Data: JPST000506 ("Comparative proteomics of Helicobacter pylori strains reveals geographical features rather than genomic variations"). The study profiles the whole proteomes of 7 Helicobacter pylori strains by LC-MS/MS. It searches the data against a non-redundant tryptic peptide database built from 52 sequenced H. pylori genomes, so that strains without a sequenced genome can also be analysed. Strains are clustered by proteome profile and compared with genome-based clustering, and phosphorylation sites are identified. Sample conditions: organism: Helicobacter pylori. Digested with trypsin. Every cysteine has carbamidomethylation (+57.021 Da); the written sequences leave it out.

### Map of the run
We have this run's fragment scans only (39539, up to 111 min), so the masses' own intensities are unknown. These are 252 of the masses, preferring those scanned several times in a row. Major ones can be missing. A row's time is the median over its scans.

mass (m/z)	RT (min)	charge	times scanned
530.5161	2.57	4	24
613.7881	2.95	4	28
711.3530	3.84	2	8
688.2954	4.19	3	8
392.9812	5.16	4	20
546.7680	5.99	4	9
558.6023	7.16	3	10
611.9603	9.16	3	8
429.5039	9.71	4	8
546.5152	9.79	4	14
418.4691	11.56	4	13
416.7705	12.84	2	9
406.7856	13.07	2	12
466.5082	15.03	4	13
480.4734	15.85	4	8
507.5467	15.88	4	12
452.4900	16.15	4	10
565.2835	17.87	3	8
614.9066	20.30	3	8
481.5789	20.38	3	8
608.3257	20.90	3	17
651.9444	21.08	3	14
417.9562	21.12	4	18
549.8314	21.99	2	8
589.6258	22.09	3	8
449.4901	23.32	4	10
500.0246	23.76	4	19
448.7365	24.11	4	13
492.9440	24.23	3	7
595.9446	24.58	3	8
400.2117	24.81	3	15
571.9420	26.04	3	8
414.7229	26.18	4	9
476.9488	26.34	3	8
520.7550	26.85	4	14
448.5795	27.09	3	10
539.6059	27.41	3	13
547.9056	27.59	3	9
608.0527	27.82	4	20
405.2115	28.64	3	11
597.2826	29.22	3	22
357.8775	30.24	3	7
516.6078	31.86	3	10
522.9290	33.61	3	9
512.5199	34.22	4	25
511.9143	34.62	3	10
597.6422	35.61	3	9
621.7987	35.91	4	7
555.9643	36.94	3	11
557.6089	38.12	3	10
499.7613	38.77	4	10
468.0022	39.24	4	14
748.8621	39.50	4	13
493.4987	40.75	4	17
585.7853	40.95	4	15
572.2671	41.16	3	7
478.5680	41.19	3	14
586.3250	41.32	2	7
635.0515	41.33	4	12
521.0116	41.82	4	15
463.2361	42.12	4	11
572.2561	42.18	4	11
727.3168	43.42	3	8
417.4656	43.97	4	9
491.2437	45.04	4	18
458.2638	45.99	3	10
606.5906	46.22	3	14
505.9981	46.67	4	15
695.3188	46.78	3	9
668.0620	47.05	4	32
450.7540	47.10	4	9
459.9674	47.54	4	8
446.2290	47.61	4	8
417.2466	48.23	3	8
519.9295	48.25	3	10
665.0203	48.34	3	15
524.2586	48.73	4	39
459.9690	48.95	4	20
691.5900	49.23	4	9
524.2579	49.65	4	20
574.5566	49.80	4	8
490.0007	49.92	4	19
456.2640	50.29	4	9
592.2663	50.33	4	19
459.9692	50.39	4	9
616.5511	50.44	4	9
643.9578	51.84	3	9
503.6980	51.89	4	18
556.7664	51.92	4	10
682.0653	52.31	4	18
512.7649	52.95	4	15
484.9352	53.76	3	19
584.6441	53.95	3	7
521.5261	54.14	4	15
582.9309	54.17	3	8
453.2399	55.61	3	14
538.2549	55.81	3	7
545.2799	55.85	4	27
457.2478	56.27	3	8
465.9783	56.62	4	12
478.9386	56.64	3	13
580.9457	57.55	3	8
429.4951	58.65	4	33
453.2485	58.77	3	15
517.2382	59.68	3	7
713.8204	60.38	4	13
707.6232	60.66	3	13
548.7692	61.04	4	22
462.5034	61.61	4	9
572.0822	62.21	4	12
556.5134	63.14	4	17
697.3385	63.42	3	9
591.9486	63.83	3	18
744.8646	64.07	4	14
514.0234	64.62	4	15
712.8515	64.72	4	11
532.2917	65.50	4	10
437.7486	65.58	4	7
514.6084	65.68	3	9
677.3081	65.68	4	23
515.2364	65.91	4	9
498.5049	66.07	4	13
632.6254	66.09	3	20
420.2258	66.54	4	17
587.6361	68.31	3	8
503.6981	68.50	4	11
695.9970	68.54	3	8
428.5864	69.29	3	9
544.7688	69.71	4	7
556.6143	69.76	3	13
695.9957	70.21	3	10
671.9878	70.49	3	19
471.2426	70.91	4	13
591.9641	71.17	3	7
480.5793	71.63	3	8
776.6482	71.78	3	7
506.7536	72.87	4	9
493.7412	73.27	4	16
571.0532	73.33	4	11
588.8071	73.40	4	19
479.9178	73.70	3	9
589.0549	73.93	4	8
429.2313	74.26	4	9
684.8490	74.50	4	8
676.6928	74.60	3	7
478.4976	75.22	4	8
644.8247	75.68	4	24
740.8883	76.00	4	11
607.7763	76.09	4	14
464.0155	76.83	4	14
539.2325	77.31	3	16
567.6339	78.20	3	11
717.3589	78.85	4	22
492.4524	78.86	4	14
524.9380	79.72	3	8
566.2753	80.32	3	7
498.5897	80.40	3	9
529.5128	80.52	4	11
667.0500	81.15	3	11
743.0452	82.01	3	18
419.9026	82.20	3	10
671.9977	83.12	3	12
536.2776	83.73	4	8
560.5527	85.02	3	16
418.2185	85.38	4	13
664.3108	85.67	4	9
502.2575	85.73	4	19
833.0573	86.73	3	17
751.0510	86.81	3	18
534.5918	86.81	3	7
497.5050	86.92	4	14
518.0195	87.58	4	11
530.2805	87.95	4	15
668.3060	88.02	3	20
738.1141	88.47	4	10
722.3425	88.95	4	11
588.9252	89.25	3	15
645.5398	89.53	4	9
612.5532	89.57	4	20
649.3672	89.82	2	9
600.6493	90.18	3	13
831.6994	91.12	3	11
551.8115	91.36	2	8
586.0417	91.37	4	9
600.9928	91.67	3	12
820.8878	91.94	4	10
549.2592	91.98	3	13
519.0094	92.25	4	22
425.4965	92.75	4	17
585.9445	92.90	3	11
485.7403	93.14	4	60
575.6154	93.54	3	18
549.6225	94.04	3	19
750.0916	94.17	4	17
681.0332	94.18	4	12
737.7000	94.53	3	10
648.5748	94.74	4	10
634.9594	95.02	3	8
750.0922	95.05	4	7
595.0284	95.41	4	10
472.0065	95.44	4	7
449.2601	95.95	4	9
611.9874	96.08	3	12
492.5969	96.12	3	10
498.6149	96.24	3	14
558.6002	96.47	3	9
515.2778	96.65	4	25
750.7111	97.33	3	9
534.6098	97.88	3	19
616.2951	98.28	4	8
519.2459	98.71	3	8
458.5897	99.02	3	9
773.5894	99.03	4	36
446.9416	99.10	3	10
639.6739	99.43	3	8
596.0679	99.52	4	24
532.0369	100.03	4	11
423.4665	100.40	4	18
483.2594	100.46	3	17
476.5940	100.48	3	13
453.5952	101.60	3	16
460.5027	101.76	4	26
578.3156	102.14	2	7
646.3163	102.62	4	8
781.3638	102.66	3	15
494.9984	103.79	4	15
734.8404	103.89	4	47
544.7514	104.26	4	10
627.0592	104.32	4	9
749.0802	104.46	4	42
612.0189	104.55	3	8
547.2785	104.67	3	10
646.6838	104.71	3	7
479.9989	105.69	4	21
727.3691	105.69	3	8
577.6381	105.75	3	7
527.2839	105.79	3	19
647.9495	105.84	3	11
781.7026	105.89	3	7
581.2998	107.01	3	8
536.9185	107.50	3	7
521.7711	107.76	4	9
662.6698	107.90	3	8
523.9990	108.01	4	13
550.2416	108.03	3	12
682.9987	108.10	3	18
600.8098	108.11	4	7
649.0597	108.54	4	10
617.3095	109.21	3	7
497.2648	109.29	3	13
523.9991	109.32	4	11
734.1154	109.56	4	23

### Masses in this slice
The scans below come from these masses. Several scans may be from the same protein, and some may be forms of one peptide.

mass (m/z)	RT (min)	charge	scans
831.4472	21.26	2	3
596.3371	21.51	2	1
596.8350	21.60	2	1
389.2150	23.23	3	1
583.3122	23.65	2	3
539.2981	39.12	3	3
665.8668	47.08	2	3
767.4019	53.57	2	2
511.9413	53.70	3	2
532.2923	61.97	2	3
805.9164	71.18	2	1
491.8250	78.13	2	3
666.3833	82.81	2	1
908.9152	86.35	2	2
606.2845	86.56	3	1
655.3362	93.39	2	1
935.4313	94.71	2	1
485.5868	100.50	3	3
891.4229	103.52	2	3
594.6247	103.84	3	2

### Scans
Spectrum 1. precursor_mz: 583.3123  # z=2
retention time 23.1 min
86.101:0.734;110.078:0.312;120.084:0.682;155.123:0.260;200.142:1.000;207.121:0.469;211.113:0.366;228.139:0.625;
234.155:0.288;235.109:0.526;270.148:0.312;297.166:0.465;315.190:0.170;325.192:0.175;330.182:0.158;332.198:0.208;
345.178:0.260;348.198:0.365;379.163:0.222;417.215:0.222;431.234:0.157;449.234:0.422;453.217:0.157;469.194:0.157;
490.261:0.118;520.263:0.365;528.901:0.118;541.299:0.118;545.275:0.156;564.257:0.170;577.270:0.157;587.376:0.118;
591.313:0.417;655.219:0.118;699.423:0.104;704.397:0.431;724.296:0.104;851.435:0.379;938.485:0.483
Peak identities: {"y4": 449.234, "y5 +A": 520.263, "y6 +A": 591.313, "y7 +L": 704.397, "y8 +F": 851.435, "y9 +S": 938.485, "b2 +NL": 228.139, "y3-NH3": 345.178, "y4-H2O": 431.234, "y8-H2O^2+": 417.215, "b2-NH3": 211.113, "b3-H2O": 297.166, "a2": 200.142, "internal SF": 235.109, "internal FLA": 332.198}
Interpretation: NLSFLAASQSK (99%)
Protein: Septum site-determining protein MinD (minD, O25098)

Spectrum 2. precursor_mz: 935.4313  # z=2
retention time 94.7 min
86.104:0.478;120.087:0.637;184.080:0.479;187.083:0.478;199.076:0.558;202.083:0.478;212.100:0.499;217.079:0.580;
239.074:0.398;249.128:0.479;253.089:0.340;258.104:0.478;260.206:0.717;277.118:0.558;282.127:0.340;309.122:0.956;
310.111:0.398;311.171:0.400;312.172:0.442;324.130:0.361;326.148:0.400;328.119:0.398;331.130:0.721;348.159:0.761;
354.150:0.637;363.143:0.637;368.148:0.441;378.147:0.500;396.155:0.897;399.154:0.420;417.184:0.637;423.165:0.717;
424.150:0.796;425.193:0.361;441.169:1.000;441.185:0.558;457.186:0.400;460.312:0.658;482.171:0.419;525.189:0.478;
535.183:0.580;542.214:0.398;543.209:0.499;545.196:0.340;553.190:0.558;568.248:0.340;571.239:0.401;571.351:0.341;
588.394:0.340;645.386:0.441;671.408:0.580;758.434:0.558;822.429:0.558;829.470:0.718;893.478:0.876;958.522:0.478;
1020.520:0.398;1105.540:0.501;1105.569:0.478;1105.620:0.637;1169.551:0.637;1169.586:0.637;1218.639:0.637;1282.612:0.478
Peak identities: {"y2 +LK": 260.206, "y4 +SL": 460.312, "y5 +Q": 588.394, "y7 +SM(+15.99)": 822.429, "y8 +A": 893.478, "y10 +FE": 1169.586, "b3 +EGA": 258.104, "y5-NH3": 571.351, "y6-CH4SO": 671.408, "y7-CH4SO": 758.434, "y8-CH4SO": 829.470, "y9-CH4SO": 958.522, "b4-H2O": 354.150, "b5-H2O": 441.169}
Interpretation: EGANSEIFEASM(+15.99)QSLLK (90%)
Protein: Acid--amine ligase YgiC (ygiC, A0AAD1G4H9)

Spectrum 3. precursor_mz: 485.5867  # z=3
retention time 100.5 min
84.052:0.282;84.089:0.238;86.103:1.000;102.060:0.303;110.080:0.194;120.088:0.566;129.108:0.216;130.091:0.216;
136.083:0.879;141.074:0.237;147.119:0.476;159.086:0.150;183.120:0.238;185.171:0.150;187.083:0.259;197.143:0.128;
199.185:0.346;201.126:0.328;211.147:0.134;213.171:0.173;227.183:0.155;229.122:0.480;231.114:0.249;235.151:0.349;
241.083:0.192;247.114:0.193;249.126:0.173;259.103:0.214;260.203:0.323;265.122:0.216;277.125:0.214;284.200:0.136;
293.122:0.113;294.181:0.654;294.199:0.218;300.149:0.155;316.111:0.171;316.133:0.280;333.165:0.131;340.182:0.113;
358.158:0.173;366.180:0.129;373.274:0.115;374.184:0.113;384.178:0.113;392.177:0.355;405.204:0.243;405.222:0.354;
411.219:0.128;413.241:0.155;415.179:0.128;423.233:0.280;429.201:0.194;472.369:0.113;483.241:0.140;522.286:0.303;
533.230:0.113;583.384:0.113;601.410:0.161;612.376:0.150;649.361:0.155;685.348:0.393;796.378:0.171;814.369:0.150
Peak identities: {"y2 +FK": 294.181, "y3 +E": 423.233, "y4 +V": 522.286, "y5 +Y": 685.348, "y6 +E": 814.369, "b2 +IL": 227.183, "b3 +G": 284.200, "b4 +E": 413.241, "y1-NH3": 130.091, "y3-H2O": 405.222, "y6-H2O": 796.378, "a2": 199.185, "internal GEE": 316.111, "internal EEV": 358.158, "internal VEY": 392.177, "internal GEEV": 415.179, "internal LGEE": 429.201}
Interpretation: ILGEEVEYVEFK (99%)
Protein: Septum site-determining protein MinD (minD, O25098)

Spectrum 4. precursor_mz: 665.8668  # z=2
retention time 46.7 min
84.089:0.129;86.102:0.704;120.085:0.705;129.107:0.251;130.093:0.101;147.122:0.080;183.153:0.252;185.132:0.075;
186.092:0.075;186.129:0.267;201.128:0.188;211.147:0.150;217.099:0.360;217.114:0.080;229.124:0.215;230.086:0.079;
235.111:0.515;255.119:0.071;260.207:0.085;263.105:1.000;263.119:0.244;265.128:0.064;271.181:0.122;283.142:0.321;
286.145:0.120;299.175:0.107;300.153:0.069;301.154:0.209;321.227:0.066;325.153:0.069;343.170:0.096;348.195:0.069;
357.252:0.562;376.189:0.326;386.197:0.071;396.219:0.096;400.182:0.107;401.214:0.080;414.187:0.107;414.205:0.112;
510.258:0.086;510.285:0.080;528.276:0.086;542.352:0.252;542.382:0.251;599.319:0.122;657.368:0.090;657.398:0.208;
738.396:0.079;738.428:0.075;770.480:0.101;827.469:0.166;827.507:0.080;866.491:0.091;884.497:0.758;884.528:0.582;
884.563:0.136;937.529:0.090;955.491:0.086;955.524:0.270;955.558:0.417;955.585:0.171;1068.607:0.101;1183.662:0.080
Peak identities: {"y3 +PIK": 357.252, "y5 +GK": 542.382, "y6 +D": 657.398, "y7 +L": 770.480, "y8 +G": 827.507, "y9 +G": 884.528, "y10 +A": 955.558, "y12 +DL": 1183.662, "b2 +FD": 263.105, "b3 +L": 376.189, "y10-H2O": 937.529, "a1": 120.085, "a2": 235.111, "a3": 348.195, "parent-NH3^2+": 657.368, "internal PI-CO": 183.153, "internal LA": 185.132, "internal AGG": 186.092, "internal GK": 186.129, "internal DL-CO": 201.128, "internal PI": 211.147, "internal DL": 229.124, "internal GLD": 286.145, "internal LAGG": 299.175, "internal DLA": 300.153, "internal DGK": 301.154}
Interpretation: FDLAGGLDGKPIK (99%)
Protein: Acid--amine ligase YgiC (ygiC, A0AAD1G4H9)

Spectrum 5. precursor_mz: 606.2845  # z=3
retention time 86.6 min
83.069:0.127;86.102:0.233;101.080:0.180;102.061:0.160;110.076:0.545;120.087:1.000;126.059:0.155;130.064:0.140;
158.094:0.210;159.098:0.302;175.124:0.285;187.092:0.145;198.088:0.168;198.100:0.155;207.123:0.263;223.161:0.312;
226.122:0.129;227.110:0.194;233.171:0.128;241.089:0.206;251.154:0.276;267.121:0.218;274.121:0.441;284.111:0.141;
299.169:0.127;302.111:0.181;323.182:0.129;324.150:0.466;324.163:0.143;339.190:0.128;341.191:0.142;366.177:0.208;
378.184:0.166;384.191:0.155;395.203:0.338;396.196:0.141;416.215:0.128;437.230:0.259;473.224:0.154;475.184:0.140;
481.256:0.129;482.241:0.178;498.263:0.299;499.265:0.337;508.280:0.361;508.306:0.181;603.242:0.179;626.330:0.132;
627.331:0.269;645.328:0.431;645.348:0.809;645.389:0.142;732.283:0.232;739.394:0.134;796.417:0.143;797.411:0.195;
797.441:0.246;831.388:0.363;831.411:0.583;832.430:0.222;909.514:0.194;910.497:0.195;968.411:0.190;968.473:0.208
Peak identities: {"y1 +R": 175.124, "y3 +YG": 395.203, "y3^2+": 198.100, "y4 +I": 508.280, "y5 +H": 645.348, "y5^2+": 323.182, "y6 +W": 831.411, "y6^2+": 416.215, "y7 +H": 968.473, "y1-NH3": 158.094, "y3-NH3": 378.184, "b2-H2O": 198.088, "b4-NH3": 475.184, "b5-H2O": 603.242, "b6-H2O": 732.283, "b8-H2O": 968.411, "internal EVH": 366.177, "internal WHI": 437.230}
Interpretation: QSFEEEVHWHIYGR (90%)
Protein: Acid--amine ligase YgiC (ygiC, A0AAD1G4H9)
Probably mixed in: DWLGIQPPER (2+), giving b2 302.111, y4 498.263, y5 626.330, y7 796.417, y8 909.514

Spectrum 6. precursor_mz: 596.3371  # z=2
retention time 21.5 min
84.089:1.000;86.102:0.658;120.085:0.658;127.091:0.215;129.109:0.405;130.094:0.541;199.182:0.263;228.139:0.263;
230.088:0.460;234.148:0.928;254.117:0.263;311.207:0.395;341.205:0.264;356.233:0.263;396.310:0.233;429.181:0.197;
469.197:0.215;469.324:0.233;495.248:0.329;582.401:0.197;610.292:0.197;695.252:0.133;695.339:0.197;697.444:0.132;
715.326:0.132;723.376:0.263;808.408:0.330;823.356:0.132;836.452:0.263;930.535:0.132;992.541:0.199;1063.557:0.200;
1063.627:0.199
Peak identities: {"y2 +SK": 234.148, "y4 +NF": 495.248, "y5 +D": 610.292, "y6 +L": 723.376, "y7 +I": 836.452, "y10 +GGL": 1063.557, "b4": 356.233, "b5 +I": 469.324, "b6 +L": 582.401, "b7 +D": 697.444, "internal GGL": 228.139, "immonium F": 120.085}
Interpretation: KGGLILDNFSK (99%)
Protein: Acid--amine ligase YgiC (ygiC, A0AAD1G4H9)

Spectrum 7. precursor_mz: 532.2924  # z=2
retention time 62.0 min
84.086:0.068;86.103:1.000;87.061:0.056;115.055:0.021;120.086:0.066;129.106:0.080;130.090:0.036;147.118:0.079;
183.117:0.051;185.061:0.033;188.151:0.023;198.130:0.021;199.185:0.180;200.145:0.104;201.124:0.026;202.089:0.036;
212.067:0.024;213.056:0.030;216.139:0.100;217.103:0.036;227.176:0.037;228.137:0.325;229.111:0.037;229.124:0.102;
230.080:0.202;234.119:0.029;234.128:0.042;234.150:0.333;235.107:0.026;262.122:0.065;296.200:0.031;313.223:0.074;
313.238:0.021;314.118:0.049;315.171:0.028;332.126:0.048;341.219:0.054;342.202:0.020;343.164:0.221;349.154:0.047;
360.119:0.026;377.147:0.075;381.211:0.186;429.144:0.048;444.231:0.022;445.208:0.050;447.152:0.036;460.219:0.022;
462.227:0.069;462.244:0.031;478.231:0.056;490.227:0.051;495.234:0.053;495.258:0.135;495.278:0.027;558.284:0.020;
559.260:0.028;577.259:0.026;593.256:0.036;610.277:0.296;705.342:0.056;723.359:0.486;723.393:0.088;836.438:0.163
Against scan 6, this peptide measures about 128.09 Da lighter. Recurring here: scan 6's y2, y4, y5, y6 and y7. Shifted by that mass: scan 6's b4 to 228.137 (b3 here).
Peak identities: {"y1 +K": 147.118, "y2 +S": 234.150, "y3 +F": 381.211, "y4 +N": 495.258, "y5 +D": 610.277, "y6 +L": 723.359, "y7 +I": 836.438, "b3 +GGL": 228.137, "b4 +I": 341.219, "y1-H2O": 129.106, "y1-NH3": 130.090, "y2-H2O": 216.139, "y4-NH3": 478.231, "y5-NH3": 593.256, "y6-H2O": 705.342, "y9-NH3^2+": 495.278, "a3": 200.145, "a4": 313.223, "internal LI": 227.176, "internal DN": 230.080, "internal NF-CO": 234.128, "internal FS": 235.107, "internal NF": 262.122, "internal ILD": 342.202, "internal LDN": 343.164, "internal NFS": 349.154, "internal DNF": 377.147, "internal LDNF": 490.227}
Interpretation: GGLILDNFSK (99%)
Protein: Acid--amine ligase YgiC (ygiC, A0AAD1G4H9)

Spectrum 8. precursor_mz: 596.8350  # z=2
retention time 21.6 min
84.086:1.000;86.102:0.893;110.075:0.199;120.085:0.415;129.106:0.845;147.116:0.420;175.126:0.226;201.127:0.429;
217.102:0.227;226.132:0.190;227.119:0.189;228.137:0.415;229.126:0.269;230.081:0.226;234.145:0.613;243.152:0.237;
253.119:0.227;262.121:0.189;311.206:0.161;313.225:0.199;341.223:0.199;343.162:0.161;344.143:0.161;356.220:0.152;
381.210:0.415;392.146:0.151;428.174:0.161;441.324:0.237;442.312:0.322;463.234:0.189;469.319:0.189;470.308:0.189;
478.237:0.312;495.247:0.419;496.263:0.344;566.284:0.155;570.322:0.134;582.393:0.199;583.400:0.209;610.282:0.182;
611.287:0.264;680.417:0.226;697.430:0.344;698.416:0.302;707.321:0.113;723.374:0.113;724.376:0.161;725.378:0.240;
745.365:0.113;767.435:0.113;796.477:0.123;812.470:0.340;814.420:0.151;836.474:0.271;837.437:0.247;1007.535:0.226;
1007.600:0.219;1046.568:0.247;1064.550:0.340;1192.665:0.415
Compared with scan 6, the neutral mass is about 1.00 Da heavier. Shared peaks include scan 6's b5, b6, b7 and y2. Moved by the same mass: scan 6's y5 to 611.287, y6 to 724.376, y7 to 837.437, y10 to 1064.550.
Peak identities: {"y1 +K": 147.116, "y2 +S": 234.145, "y3 +F": 381.210, "y4 +N(+0.98)": 496.263, "y5 +D": 611.287, "y6 +L": 724.376, "y7 +I": 837.437, "y9 +GL": 1007.535, "y10 +G": 1064.550, "b3 +KGG": 243.152, "b4 +L": 356.220, "b5 +I": 469.319, "b6 +L": 582.393, "b7 +D": 697.430, "b8 +N(+0.98)": 812.470, "b10 +FS": 1046.568, "y1-H2O": 129.106, "y4-H2O": 478.237, "y6-NH3": 707.321, "b7-NH3": 680.417, "a5": 441.324, "parent": 1192.665, "internal GGL": 228.137, "internal GGLI": 341.223, "internal LDN(+0.98)": 344.143}
Interpretation: KGGLILDN(+0.98)FSK (80%) or KGGLILDNFSK at M+1 (10%)
The 1 Da shift has two readings: isotope or deamidation.
Protein: Acid--amine ligase YgiC (ygiC, A0AAD1G4H9)

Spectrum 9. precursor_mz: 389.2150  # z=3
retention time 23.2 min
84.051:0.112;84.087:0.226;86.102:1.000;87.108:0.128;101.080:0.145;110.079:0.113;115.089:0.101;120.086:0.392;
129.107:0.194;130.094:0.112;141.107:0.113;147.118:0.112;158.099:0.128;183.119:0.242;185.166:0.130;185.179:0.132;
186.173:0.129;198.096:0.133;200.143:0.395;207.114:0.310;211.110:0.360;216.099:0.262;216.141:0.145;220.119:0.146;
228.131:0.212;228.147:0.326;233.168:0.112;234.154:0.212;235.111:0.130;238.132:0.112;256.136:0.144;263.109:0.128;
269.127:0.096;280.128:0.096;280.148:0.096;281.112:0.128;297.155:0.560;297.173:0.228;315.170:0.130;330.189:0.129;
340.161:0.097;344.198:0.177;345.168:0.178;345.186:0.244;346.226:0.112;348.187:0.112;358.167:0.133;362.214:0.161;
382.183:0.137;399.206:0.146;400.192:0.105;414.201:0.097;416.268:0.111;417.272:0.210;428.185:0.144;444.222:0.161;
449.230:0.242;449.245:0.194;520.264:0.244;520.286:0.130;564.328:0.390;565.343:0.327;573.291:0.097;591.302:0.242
The same neutral mass as scan 1, at another charge and at about the same time. The peaks in common include scan 1's b2, y4, y5 and y6.
Peak identities: {"y1 +K": 147.118, "y2 +S": 234.154, "y3 +Q": 362.214, "y4 +S": 449.230, "y5 +A": 520.264, "y6 +A": 591.302, "b2 +NL": 228.131, "b3 +S": 315.170, "y2-H2O": 216.141, "y3-H2O": 344.198, "y3-NH3": 345.168, "y6-H2O": 573.291, "b2-NH3": 211.110, "b3-H2O": 297.155, "b4-H2O": 444.222, "a2": 200.143, "internal LSF": 348.187, "internal AASQ": 358.167}
Interpretation: NLSFLAASQSK (99%)
Protein: Septum site-determining protein MinD (minD, O25098)

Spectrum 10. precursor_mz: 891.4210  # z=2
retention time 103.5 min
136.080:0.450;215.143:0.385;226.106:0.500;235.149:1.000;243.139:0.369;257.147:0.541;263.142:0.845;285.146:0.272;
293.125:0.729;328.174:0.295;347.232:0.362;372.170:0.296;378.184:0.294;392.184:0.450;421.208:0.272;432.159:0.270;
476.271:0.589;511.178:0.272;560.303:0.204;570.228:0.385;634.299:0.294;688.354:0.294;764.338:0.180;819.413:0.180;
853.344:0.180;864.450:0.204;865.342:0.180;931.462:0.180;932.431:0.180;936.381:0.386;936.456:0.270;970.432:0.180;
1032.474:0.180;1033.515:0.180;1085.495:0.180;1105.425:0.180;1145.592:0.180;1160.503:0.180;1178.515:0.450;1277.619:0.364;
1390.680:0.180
Peak identities: {"y3 +SLK": 347.232, "y4 +E": 476.271, "y7 +NCD": 865.342, "y8 +A": 936.381, "y10 +EI": 1178.515, "y11 +V": 1277.619, "y12 +I": 1390.680, "b2 +VY": 263.142, "b3 +E": 392.184, "y9-NH3": 1032.474, "y10-H2O": 1160.503, "a2": 235.149}
Interpretation: VYEIVEIANCDESLK (99%)
Protein: Ferrous iron transport protein A (HK440_04650, A0A2A6YTA2)

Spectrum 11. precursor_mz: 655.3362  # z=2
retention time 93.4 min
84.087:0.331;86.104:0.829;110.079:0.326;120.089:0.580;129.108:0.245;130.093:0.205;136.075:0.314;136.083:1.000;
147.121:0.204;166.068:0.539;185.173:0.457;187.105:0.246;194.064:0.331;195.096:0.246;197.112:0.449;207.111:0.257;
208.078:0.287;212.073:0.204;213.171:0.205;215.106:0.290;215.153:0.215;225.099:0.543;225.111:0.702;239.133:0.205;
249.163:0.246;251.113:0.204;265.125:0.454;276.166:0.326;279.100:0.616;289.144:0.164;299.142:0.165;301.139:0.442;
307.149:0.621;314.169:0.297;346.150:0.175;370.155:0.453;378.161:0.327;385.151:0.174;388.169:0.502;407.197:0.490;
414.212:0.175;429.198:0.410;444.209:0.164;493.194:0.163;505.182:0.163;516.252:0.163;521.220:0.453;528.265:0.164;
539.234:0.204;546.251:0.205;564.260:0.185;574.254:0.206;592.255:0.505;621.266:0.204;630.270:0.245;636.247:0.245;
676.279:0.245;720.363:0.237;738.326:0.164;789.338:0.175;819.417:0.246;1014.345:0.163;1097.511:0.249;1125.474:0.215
Peak identities: {"y2 +EK": 276.166, "y3 +M": 407.197, "y5 +DV": 621.266, "y6 +V": 720.363, "y7 +V": 819.417, "y9 +YD": 1097.511, "immonium Y": 136.075}
Interpretation: IVYDVVDVMEK (90%)
Protein: Septum site-determining protein MinD (minD, O25098)

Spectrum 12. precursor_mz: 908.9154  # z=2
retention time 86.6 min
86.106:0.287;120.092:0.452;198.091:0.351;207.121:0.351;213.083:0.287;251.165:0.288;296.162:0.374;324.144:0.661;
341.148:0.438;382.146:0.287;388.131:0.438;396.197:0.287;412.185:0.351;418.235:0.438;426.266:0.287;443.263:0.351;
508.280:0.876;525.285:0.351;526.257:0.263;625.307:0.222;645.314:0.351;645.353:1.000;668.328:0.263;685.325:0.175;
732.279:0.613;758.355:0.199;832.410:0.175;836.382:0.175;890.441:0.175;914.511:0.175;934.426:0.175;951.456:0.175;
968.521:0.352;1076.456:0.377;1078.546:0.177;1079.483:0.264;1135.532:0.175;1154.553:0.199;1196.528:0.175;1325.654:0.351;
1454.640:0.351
Peak identities: {"y4": 508.280, "y5 +H": 645.353, "y7 +HW": 968.521, "y10 +EEV": 1325.654, "y11 +E": 1454.640, "y7-NH3": 951.456, "y13-NH3^2+": 836.382, "b2-H2O": 198.091, "b6-H2O": 732.279}
Interpretation: QSFEEEVHWHIYGR (90%)
Protein: Acid--amine ligase YgiC (ygiC, A0AAD1G4H9)

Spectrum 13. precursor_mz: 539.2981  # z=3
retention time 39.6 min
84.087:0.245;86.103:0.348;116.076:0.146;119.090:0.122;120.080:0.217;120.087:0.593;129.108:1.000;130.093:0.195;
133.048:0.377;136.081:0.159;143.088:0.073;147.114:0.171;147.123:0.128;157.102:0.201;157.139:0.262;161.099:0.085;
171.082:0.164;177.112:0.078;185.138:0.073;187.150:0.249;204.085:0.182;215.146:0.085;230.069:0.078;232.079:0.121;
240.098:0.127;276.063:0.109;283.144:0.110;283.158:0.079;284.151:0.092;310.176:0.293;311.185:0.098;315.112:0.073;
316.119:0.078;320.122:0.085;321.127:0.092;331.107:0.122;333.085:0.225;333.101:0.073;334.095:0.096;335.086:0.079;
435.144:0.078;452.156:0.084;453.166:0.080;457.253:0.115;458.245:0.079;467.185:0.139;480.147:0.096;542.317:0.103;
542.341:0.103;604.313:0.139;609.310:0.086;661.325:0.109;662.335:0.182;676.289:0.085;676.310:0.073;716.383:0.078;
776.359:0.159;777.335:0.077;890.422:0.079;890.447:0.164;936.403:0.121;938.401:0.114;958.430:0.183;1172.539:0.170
Peak identities: nothing assigned
Interpretation: no reliable match

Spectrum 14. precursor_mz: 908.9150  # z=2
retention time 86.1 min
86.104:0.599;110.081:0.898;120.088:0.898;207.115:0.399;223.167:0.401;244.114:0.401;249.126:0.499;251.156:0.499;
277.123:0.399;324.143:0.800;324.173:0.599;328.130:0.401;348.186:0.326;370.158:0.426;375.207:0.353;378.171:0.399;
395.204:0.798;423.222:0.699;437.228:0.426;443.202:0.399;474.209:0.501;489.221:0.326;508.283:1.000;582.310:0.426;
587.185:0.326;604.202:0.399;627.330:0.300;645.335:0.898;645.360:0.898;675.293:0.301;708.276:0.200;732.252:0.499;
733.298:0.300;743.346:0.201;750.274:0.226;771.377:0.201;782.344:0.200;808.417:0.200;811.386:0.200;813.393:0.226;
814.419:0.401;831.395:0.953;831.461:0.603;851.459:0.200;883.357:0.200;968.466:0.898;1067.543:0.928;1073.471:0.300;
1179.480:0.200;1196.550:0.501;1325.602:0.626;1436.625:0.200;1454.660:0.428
The same neutral mass as scan 5, at another charge and at about the same time. Shared peaks include scan 5's y3, y4, y5, y6 and y7.
Peak identities: {"y3 +YGR": 395.204, "y4 +I": 508.283, "y5 +H": 645.335, "y6 +W": 831.395, "y7 +H": 968.466, "y8 +V": 1067.543, "y9 +E": 1196.550, "y10 +E": 1325.602, "y11 +E": 1454.660, "b6": 750.274, "y3-NH3": 378.171, "y6-NH3": 814.419, "y11-H2O": 1436.625, "b4-H2O": 474.209, "b5-NH3": 604.202, "b6-H2O": 732.252, "internal WHI": 437.228}
Interpretation: QSFEEEVHWHIYGR (99%)
Protein: Acid--amine ligase YgiC (ygiC, A0AAD1G4H9)

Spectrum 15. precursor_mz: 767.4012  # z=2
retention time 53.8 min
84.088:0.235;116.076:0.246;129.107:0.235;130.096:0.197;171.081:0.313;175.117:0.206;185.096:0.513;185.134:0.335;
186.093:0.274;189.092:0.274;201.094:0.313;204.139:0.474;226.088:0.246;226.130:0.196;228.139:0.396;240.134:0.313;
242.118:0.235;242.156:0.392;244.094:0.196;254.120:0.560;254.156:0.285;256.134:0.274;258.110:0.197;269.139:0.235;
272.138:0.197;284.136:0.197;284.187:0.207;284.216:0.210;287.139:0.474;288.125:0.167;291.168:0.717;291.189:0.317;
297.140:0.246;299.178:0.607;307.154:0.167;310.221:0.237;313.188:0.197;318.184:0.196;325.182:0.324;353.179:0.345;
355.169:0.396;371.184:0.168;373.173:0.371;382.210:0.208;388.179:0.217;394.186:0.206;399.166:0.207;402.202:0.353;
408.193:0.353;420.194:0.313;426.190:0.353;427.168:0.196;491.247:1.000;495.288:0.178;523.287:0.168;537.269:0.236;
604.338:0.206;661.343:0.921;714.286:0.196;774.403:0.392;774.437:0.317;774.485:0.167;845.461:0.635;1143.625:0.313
Peak identities: {"y2 +GK": 204.139, "y3 +S": 291.168, "y4 +E": 420.194, "y5 +A": 491.247, "y6 +L": 604.338, "y7 +G": 661.343, "y8 +I": 774.437, "y9 +A": 845.461, "y12 +ANL": 1143.625, "b2 +ST": 189.092, "y4-H2O": 402.202, "b2-H2O": 171.081, "b4-H2O": 373.173, "internal TAN": 287.139, "internal AES": 288.125, "internal TTAN": 388.179}
Interpretation: STTTANLAIGLAESGK (99%)
Protein: Septum site-determining protein MinD (minD, O25098)

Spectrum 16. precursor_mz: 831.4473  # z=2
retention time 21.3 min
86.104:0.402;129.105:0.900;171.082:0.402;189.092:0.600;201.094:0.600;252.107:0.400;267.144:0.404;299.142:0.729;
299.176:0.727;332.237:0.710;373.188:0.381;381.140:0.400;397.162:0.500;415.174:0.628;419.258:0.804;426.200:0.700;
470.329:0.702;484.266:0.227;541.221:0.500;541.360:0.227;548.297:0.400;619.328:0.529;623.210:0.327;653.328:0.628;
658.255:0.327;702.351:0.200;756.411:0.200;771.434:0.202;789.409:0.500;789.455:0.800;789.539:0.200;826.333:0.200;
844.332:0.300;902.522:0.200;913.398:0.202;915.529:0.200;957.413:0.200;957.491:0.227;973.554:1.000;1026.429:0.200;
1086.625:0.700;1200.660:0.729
Relative to scan 15, the neutral mass is about 128.09 Da heavier. The peaks in common include that scan's b2. Shifted by that mass: scan 15's y2 to 332.237 (y3 here), y3 to 419.258 (y4 here), y4 to 548.297 (y5 here), y5 to 619.328 (y6 here), y8 to 902.522 (y9 here).
Peak identities: {"y3 +GKK": 332.237, "y4 +S": 419.258, "y5 +E": 548.297, "y6 +A": 619.328, "y8 +GL": 789.455, "y9 +I": 902.522, "y10 +A": 973.554, "y11 +L": 1086.625, "y12 +N": 1200.660, "b2 +ST": 189.092, "y8-H2O": 771.434, "b2-H2O": 171.082}
Interpretation: STTTANLAIGLAESGKK (99%)
Protein: Septum site-determining protein MinD (minD, O25098)

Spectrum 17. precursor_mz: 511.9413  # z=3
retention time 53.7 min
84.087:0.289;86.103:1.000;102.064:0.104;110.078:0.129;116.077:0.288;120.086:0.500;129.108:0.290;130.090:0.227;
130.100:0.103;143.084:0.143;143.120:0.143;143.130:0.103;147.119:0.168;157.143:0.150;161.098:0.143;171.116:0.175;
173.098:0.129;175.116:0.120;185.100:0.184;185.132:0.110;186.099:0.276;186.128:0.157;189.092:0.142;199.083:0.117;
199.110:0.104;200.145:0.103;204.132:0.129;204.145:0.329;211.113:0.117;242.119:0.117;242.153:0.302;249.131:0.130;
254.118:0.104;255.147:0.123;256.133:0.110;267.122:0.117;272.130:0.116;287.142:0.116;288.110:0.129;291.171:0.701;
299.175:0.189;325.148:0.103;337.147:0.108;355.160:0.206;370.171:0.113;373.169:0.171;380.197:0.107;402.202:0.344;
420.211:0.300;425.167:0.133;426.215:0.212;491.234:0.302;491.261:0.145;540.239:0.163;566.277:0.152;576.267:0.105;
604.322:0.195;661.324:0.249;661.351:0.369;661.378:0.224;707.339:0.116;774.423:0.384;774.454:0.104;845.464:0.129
The same neutral mass as scan 15, in a different charge state and at about the same time. The peaks in common include scan 15's b2, y2, y3, y7, y8 and y9.
Peak identities: {"y2 +GK": 204.132, "y3 +S": 291.171, "y4 +E": 420.211, "y5 +A": 491.234, "y6 +L": 604.322, "y7 +G": 661.351, "y8 +I": 774.423, "y9 +A": 845.464, "b2 +ST": 189.092, "b6": 576.267, "y1-NH3": 130.090, "y4-H2O": 402.202, "b3-H2O": 272.130, "b4-H2O": 373.169, "a2": 161.098, "internal AIG": 242.153, "internal ANL": 299.175}
Interpretation: STTTANLAIGLAESGK (99%)
Protein: Septum site-determining protein MinD (minD, O25098)

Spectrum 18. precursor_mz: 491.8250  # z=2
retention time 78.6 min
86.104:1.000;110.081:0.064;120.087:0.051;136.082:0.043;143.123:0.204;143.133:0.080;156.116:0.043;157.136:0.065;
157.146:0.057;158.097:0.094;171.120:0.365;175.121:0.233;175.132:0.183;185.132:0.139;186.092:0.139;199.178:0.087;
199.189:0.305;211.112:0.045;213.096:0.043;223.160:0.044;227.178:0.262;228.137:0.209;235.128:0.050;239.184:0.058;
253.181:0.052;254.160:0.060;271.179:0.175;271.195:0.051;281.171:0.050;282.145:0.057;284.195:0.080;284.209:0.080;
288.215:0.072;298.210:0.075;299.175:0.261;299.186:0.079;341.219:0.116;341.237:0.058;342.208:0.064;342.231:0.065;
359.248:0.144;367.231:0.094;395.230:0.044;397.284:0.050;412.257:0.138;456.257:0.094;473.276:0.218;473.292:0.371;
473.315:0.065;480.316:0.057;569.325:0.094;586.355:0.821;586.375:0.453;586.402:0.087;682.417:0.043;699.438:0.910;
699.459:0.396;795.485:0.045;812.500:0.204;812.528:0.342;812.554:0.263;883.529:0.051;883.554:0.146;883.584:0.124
Peak identities: {"y1 +R": 175.121, "y3 +AL": 359.248, "y4 +N": 473.276, "y5 +I": 586.375, "y6 +L": 699.459, "y7 +I": 812.528, "y8 +A": 883.584, "b2 +VA": 171.120, "b3 +I": 284.195, "b4 +L": 397.284, "y1-NH3": 158.097, "y2-NH3": 271.179, "y3-H2O": 341.237, "y3-NH3": 342.208, "y4-NH3": 456.257, "y6-NH3": 682.417, "a2": 143.123, "internal AIL": 298.210, "internal INA": 299.175, "internal LIN": 341.219, "internal LINA": 412.257}
Interpretation: VAILINALR (99%)
Protein: Septum site-determining protein MinD (minD, O25098)

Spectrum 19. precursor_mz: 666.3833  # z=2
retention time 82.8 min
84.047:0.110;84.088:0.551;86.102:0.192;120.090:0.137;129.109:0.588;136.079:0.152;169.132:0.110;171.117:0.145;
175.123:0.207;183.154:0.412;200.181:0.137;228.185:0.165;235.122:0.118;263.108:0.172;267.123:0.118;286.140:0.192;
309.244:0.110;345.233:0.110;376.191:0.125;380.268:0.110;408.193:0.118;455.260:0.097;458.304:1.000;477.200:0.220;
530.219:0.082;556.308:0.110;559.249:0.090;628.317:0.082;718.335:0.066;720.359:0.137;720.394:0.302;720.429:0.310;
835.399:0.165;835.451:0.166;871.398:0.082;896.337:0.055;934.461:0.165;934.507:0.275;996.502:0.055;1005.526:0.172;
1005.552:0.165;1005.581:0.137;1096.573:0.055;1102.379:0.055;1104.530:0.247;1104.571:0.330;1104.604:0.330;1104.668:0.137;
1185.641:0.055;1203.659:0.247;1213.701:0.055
Peak identities: {"y1 +R": 175.123, "y3 +GL": 345.233, "y4 +I": 458.304, "y6 +FD": 720.394, "y7 +D": 835.451, "y8 +V": 934.507, "y9 +A": 1005.526, "y10 +V": 1104.604, "y11 +V": 1203.659, "y5-NH3": 556.308, "y11-H2O": 1185.641, "b4-H2O": 380.268, "a2": 200.181, "internal AVD": 286.140, "internal FDI": 376.191, "internal VDFD": 477.200}
Interpretation: KVVAVDFDIGLR (99%)
Protein: Septum site-determining protein MinD (minD, O25098)

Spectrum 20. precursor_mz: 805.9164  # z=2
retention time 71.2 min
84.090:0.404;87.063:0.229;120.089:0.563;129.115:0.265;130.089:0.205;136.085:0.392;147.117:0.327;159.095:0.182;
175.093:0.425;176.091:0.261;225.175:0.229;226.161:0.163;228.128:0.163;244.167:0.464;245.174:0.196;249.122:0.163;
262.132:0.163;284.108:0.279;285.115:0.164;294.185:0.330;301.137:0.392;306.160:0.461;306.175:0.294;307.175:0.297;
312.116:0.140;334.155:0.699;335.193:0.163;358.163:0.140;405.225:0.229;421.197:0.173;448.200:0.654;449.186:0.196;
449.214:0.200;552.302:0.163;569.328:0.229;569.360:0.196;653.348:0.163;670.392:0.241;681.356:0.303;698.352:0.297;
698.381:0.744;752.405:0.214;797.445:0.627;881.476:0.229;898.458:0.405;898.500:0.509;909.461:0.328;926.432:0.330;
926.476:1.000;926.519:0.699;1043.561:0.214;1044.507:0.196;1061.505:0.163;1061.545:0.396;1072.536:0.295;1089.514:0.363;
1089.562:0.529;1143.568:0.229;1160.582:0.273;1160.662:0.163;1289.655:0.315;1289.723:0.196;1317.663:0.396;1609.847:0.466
Peak identities: {"y1 +K": 147.117, "y2 +F": 294.185, "b5": 569.328, "b6 +E": 698.381, "b7 +V": 797.445, "b8 +E": 926.476, "b9 +Y": 1089.562, "b11 +VE": 1317.663, "y1-NH3": 130.089, "y3-H2O": 405.225, "b5-NH3": 552.302, "b6-NH3": 681.356, "b8-NH3": 909.461, "b9-NH3": 1072.536, "a1": 129.115, "a6": 670.392, "a8": 898.500, "a9": 1061.545, "a11": 1289.655, "internal EEV": 358.163}
Interpretation: RILGEEVEYVEFK (99%)
Protein: Septum site-determining protein MinD (minD, O25098)

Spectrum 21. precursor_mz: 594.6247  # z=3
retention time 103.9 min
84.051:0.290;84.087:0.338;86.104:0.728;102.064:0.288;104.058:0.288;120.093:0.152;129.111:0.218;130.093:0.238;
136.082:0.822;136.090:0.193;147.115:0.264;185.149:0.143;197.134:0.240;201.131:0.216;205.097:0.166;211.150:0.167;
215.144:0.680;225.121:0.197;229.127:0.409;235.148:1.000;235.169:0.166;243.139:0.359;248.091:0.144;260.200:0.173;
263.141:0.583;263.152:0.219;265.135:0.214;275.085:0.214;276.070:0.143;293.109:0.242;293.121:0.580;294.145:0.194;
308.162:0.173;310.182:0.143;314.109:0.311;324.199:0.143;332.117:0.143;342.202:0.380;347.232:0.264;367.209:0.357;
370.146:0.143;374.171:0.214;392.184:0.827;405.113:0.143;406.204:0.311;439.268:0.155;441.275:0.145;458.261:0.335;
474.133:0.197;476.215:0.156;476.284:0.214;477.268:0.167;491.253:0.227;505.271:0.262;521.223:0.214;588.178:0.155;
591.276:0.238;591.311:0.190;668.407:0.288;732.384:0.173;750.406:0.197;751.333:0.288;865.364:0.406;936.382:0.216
The same neutral mass as scan 10, at another charge and at about the same time. Shared peaks include scan 10's b2, b3 and y3.
Peak identities: {"y1 +K": 147.115, "y2 +L": 260.200, "y3 +S": 347.232, "y4 +E": 476.284, "y5 +D": 591.311, "y6 +C": 751.333, "y7 +N": 865.364, "b2 +VY": 263.141, "b3 +E": 392.184, "b4 +I": 505.271, "y4-H2O": 458.261, "b3-H2O": 374.171, "a2": 235.148, "a4": 477.268, "internal EIV-H2O": 324.199, "internal DES": 332.117, "internal EIV": 342.202, "internal CDE": 405.113, "internal YEI": 406.204}
Interpretation: VYEIVEIANCDESLK (99%)
Protein: Ferrous iron transport protein A (HK440_04650, A0A2A6YTA2)

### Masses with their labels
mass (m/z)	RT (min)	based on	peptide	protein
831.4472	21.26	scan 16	STTTANLAIGLAESGKK	minD
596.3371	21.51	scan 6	KGGLILDNFSK	ygiC
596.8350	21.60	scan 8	KGGLILDN(+0.98)FSK (uncertain)	ygiC
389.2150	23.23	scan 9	NLSFLAASQSK	minD
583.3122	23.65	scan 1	NLSFLAASQSK	minD
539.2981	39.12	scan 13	no label	-
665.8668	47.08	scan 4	FDLAGGLDGKPIK	ygiC
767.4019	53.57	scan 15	STTTANLAIGLAESGK	minD
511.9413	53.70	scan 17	STTTANLAIGLAESGK	minD
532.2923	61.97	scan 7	GGLILDNFSK	ygiC
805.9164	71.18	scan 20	RILGEEVEYVEFK	minD
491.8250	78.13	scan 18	VAILINALR	minD
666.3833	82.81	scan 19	KVVAVDFDIGLR	minD
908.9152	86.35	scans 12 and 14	QSFEEEVHWHIYGR	ygiC
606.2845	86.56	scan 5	QSFEEEVHWHIYGR	ygiC
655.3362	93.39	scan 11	IVYDVVDVMEK	minD
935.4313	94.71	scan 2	EGANSEIFEASM(+15.99)QSLLK	ygiC
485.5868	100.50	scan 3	ILGEEVEYVEFK	minD
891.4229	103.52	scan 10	VYEIVEIANCDESLK	Ferrous iron transport protein A (A0A2A6YTA2)
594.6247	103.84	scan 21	VYEIVEIANCDESLK	Ferrous iron transport protein A (A0A2A6YTA2)

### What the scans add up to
- Scans 1, 3, 9, 11, 15, 16, 17, 18, 19 and 20: 8 peptides of Septum site-determining protein MinD (minD, O25098). These scans cover residues 17-44, 56-66, 82-92, 102-110 and 242-254 of its 268 residues.
- Scans 2, 4, 5, 6, 7, 8, 12 and 14: 5 peptides of Acid--amine ligase YgiC (ygiC, A0AAD1G4H9). These scans cover residues 85-111, 314-330 and 373-383 of its 390 residues.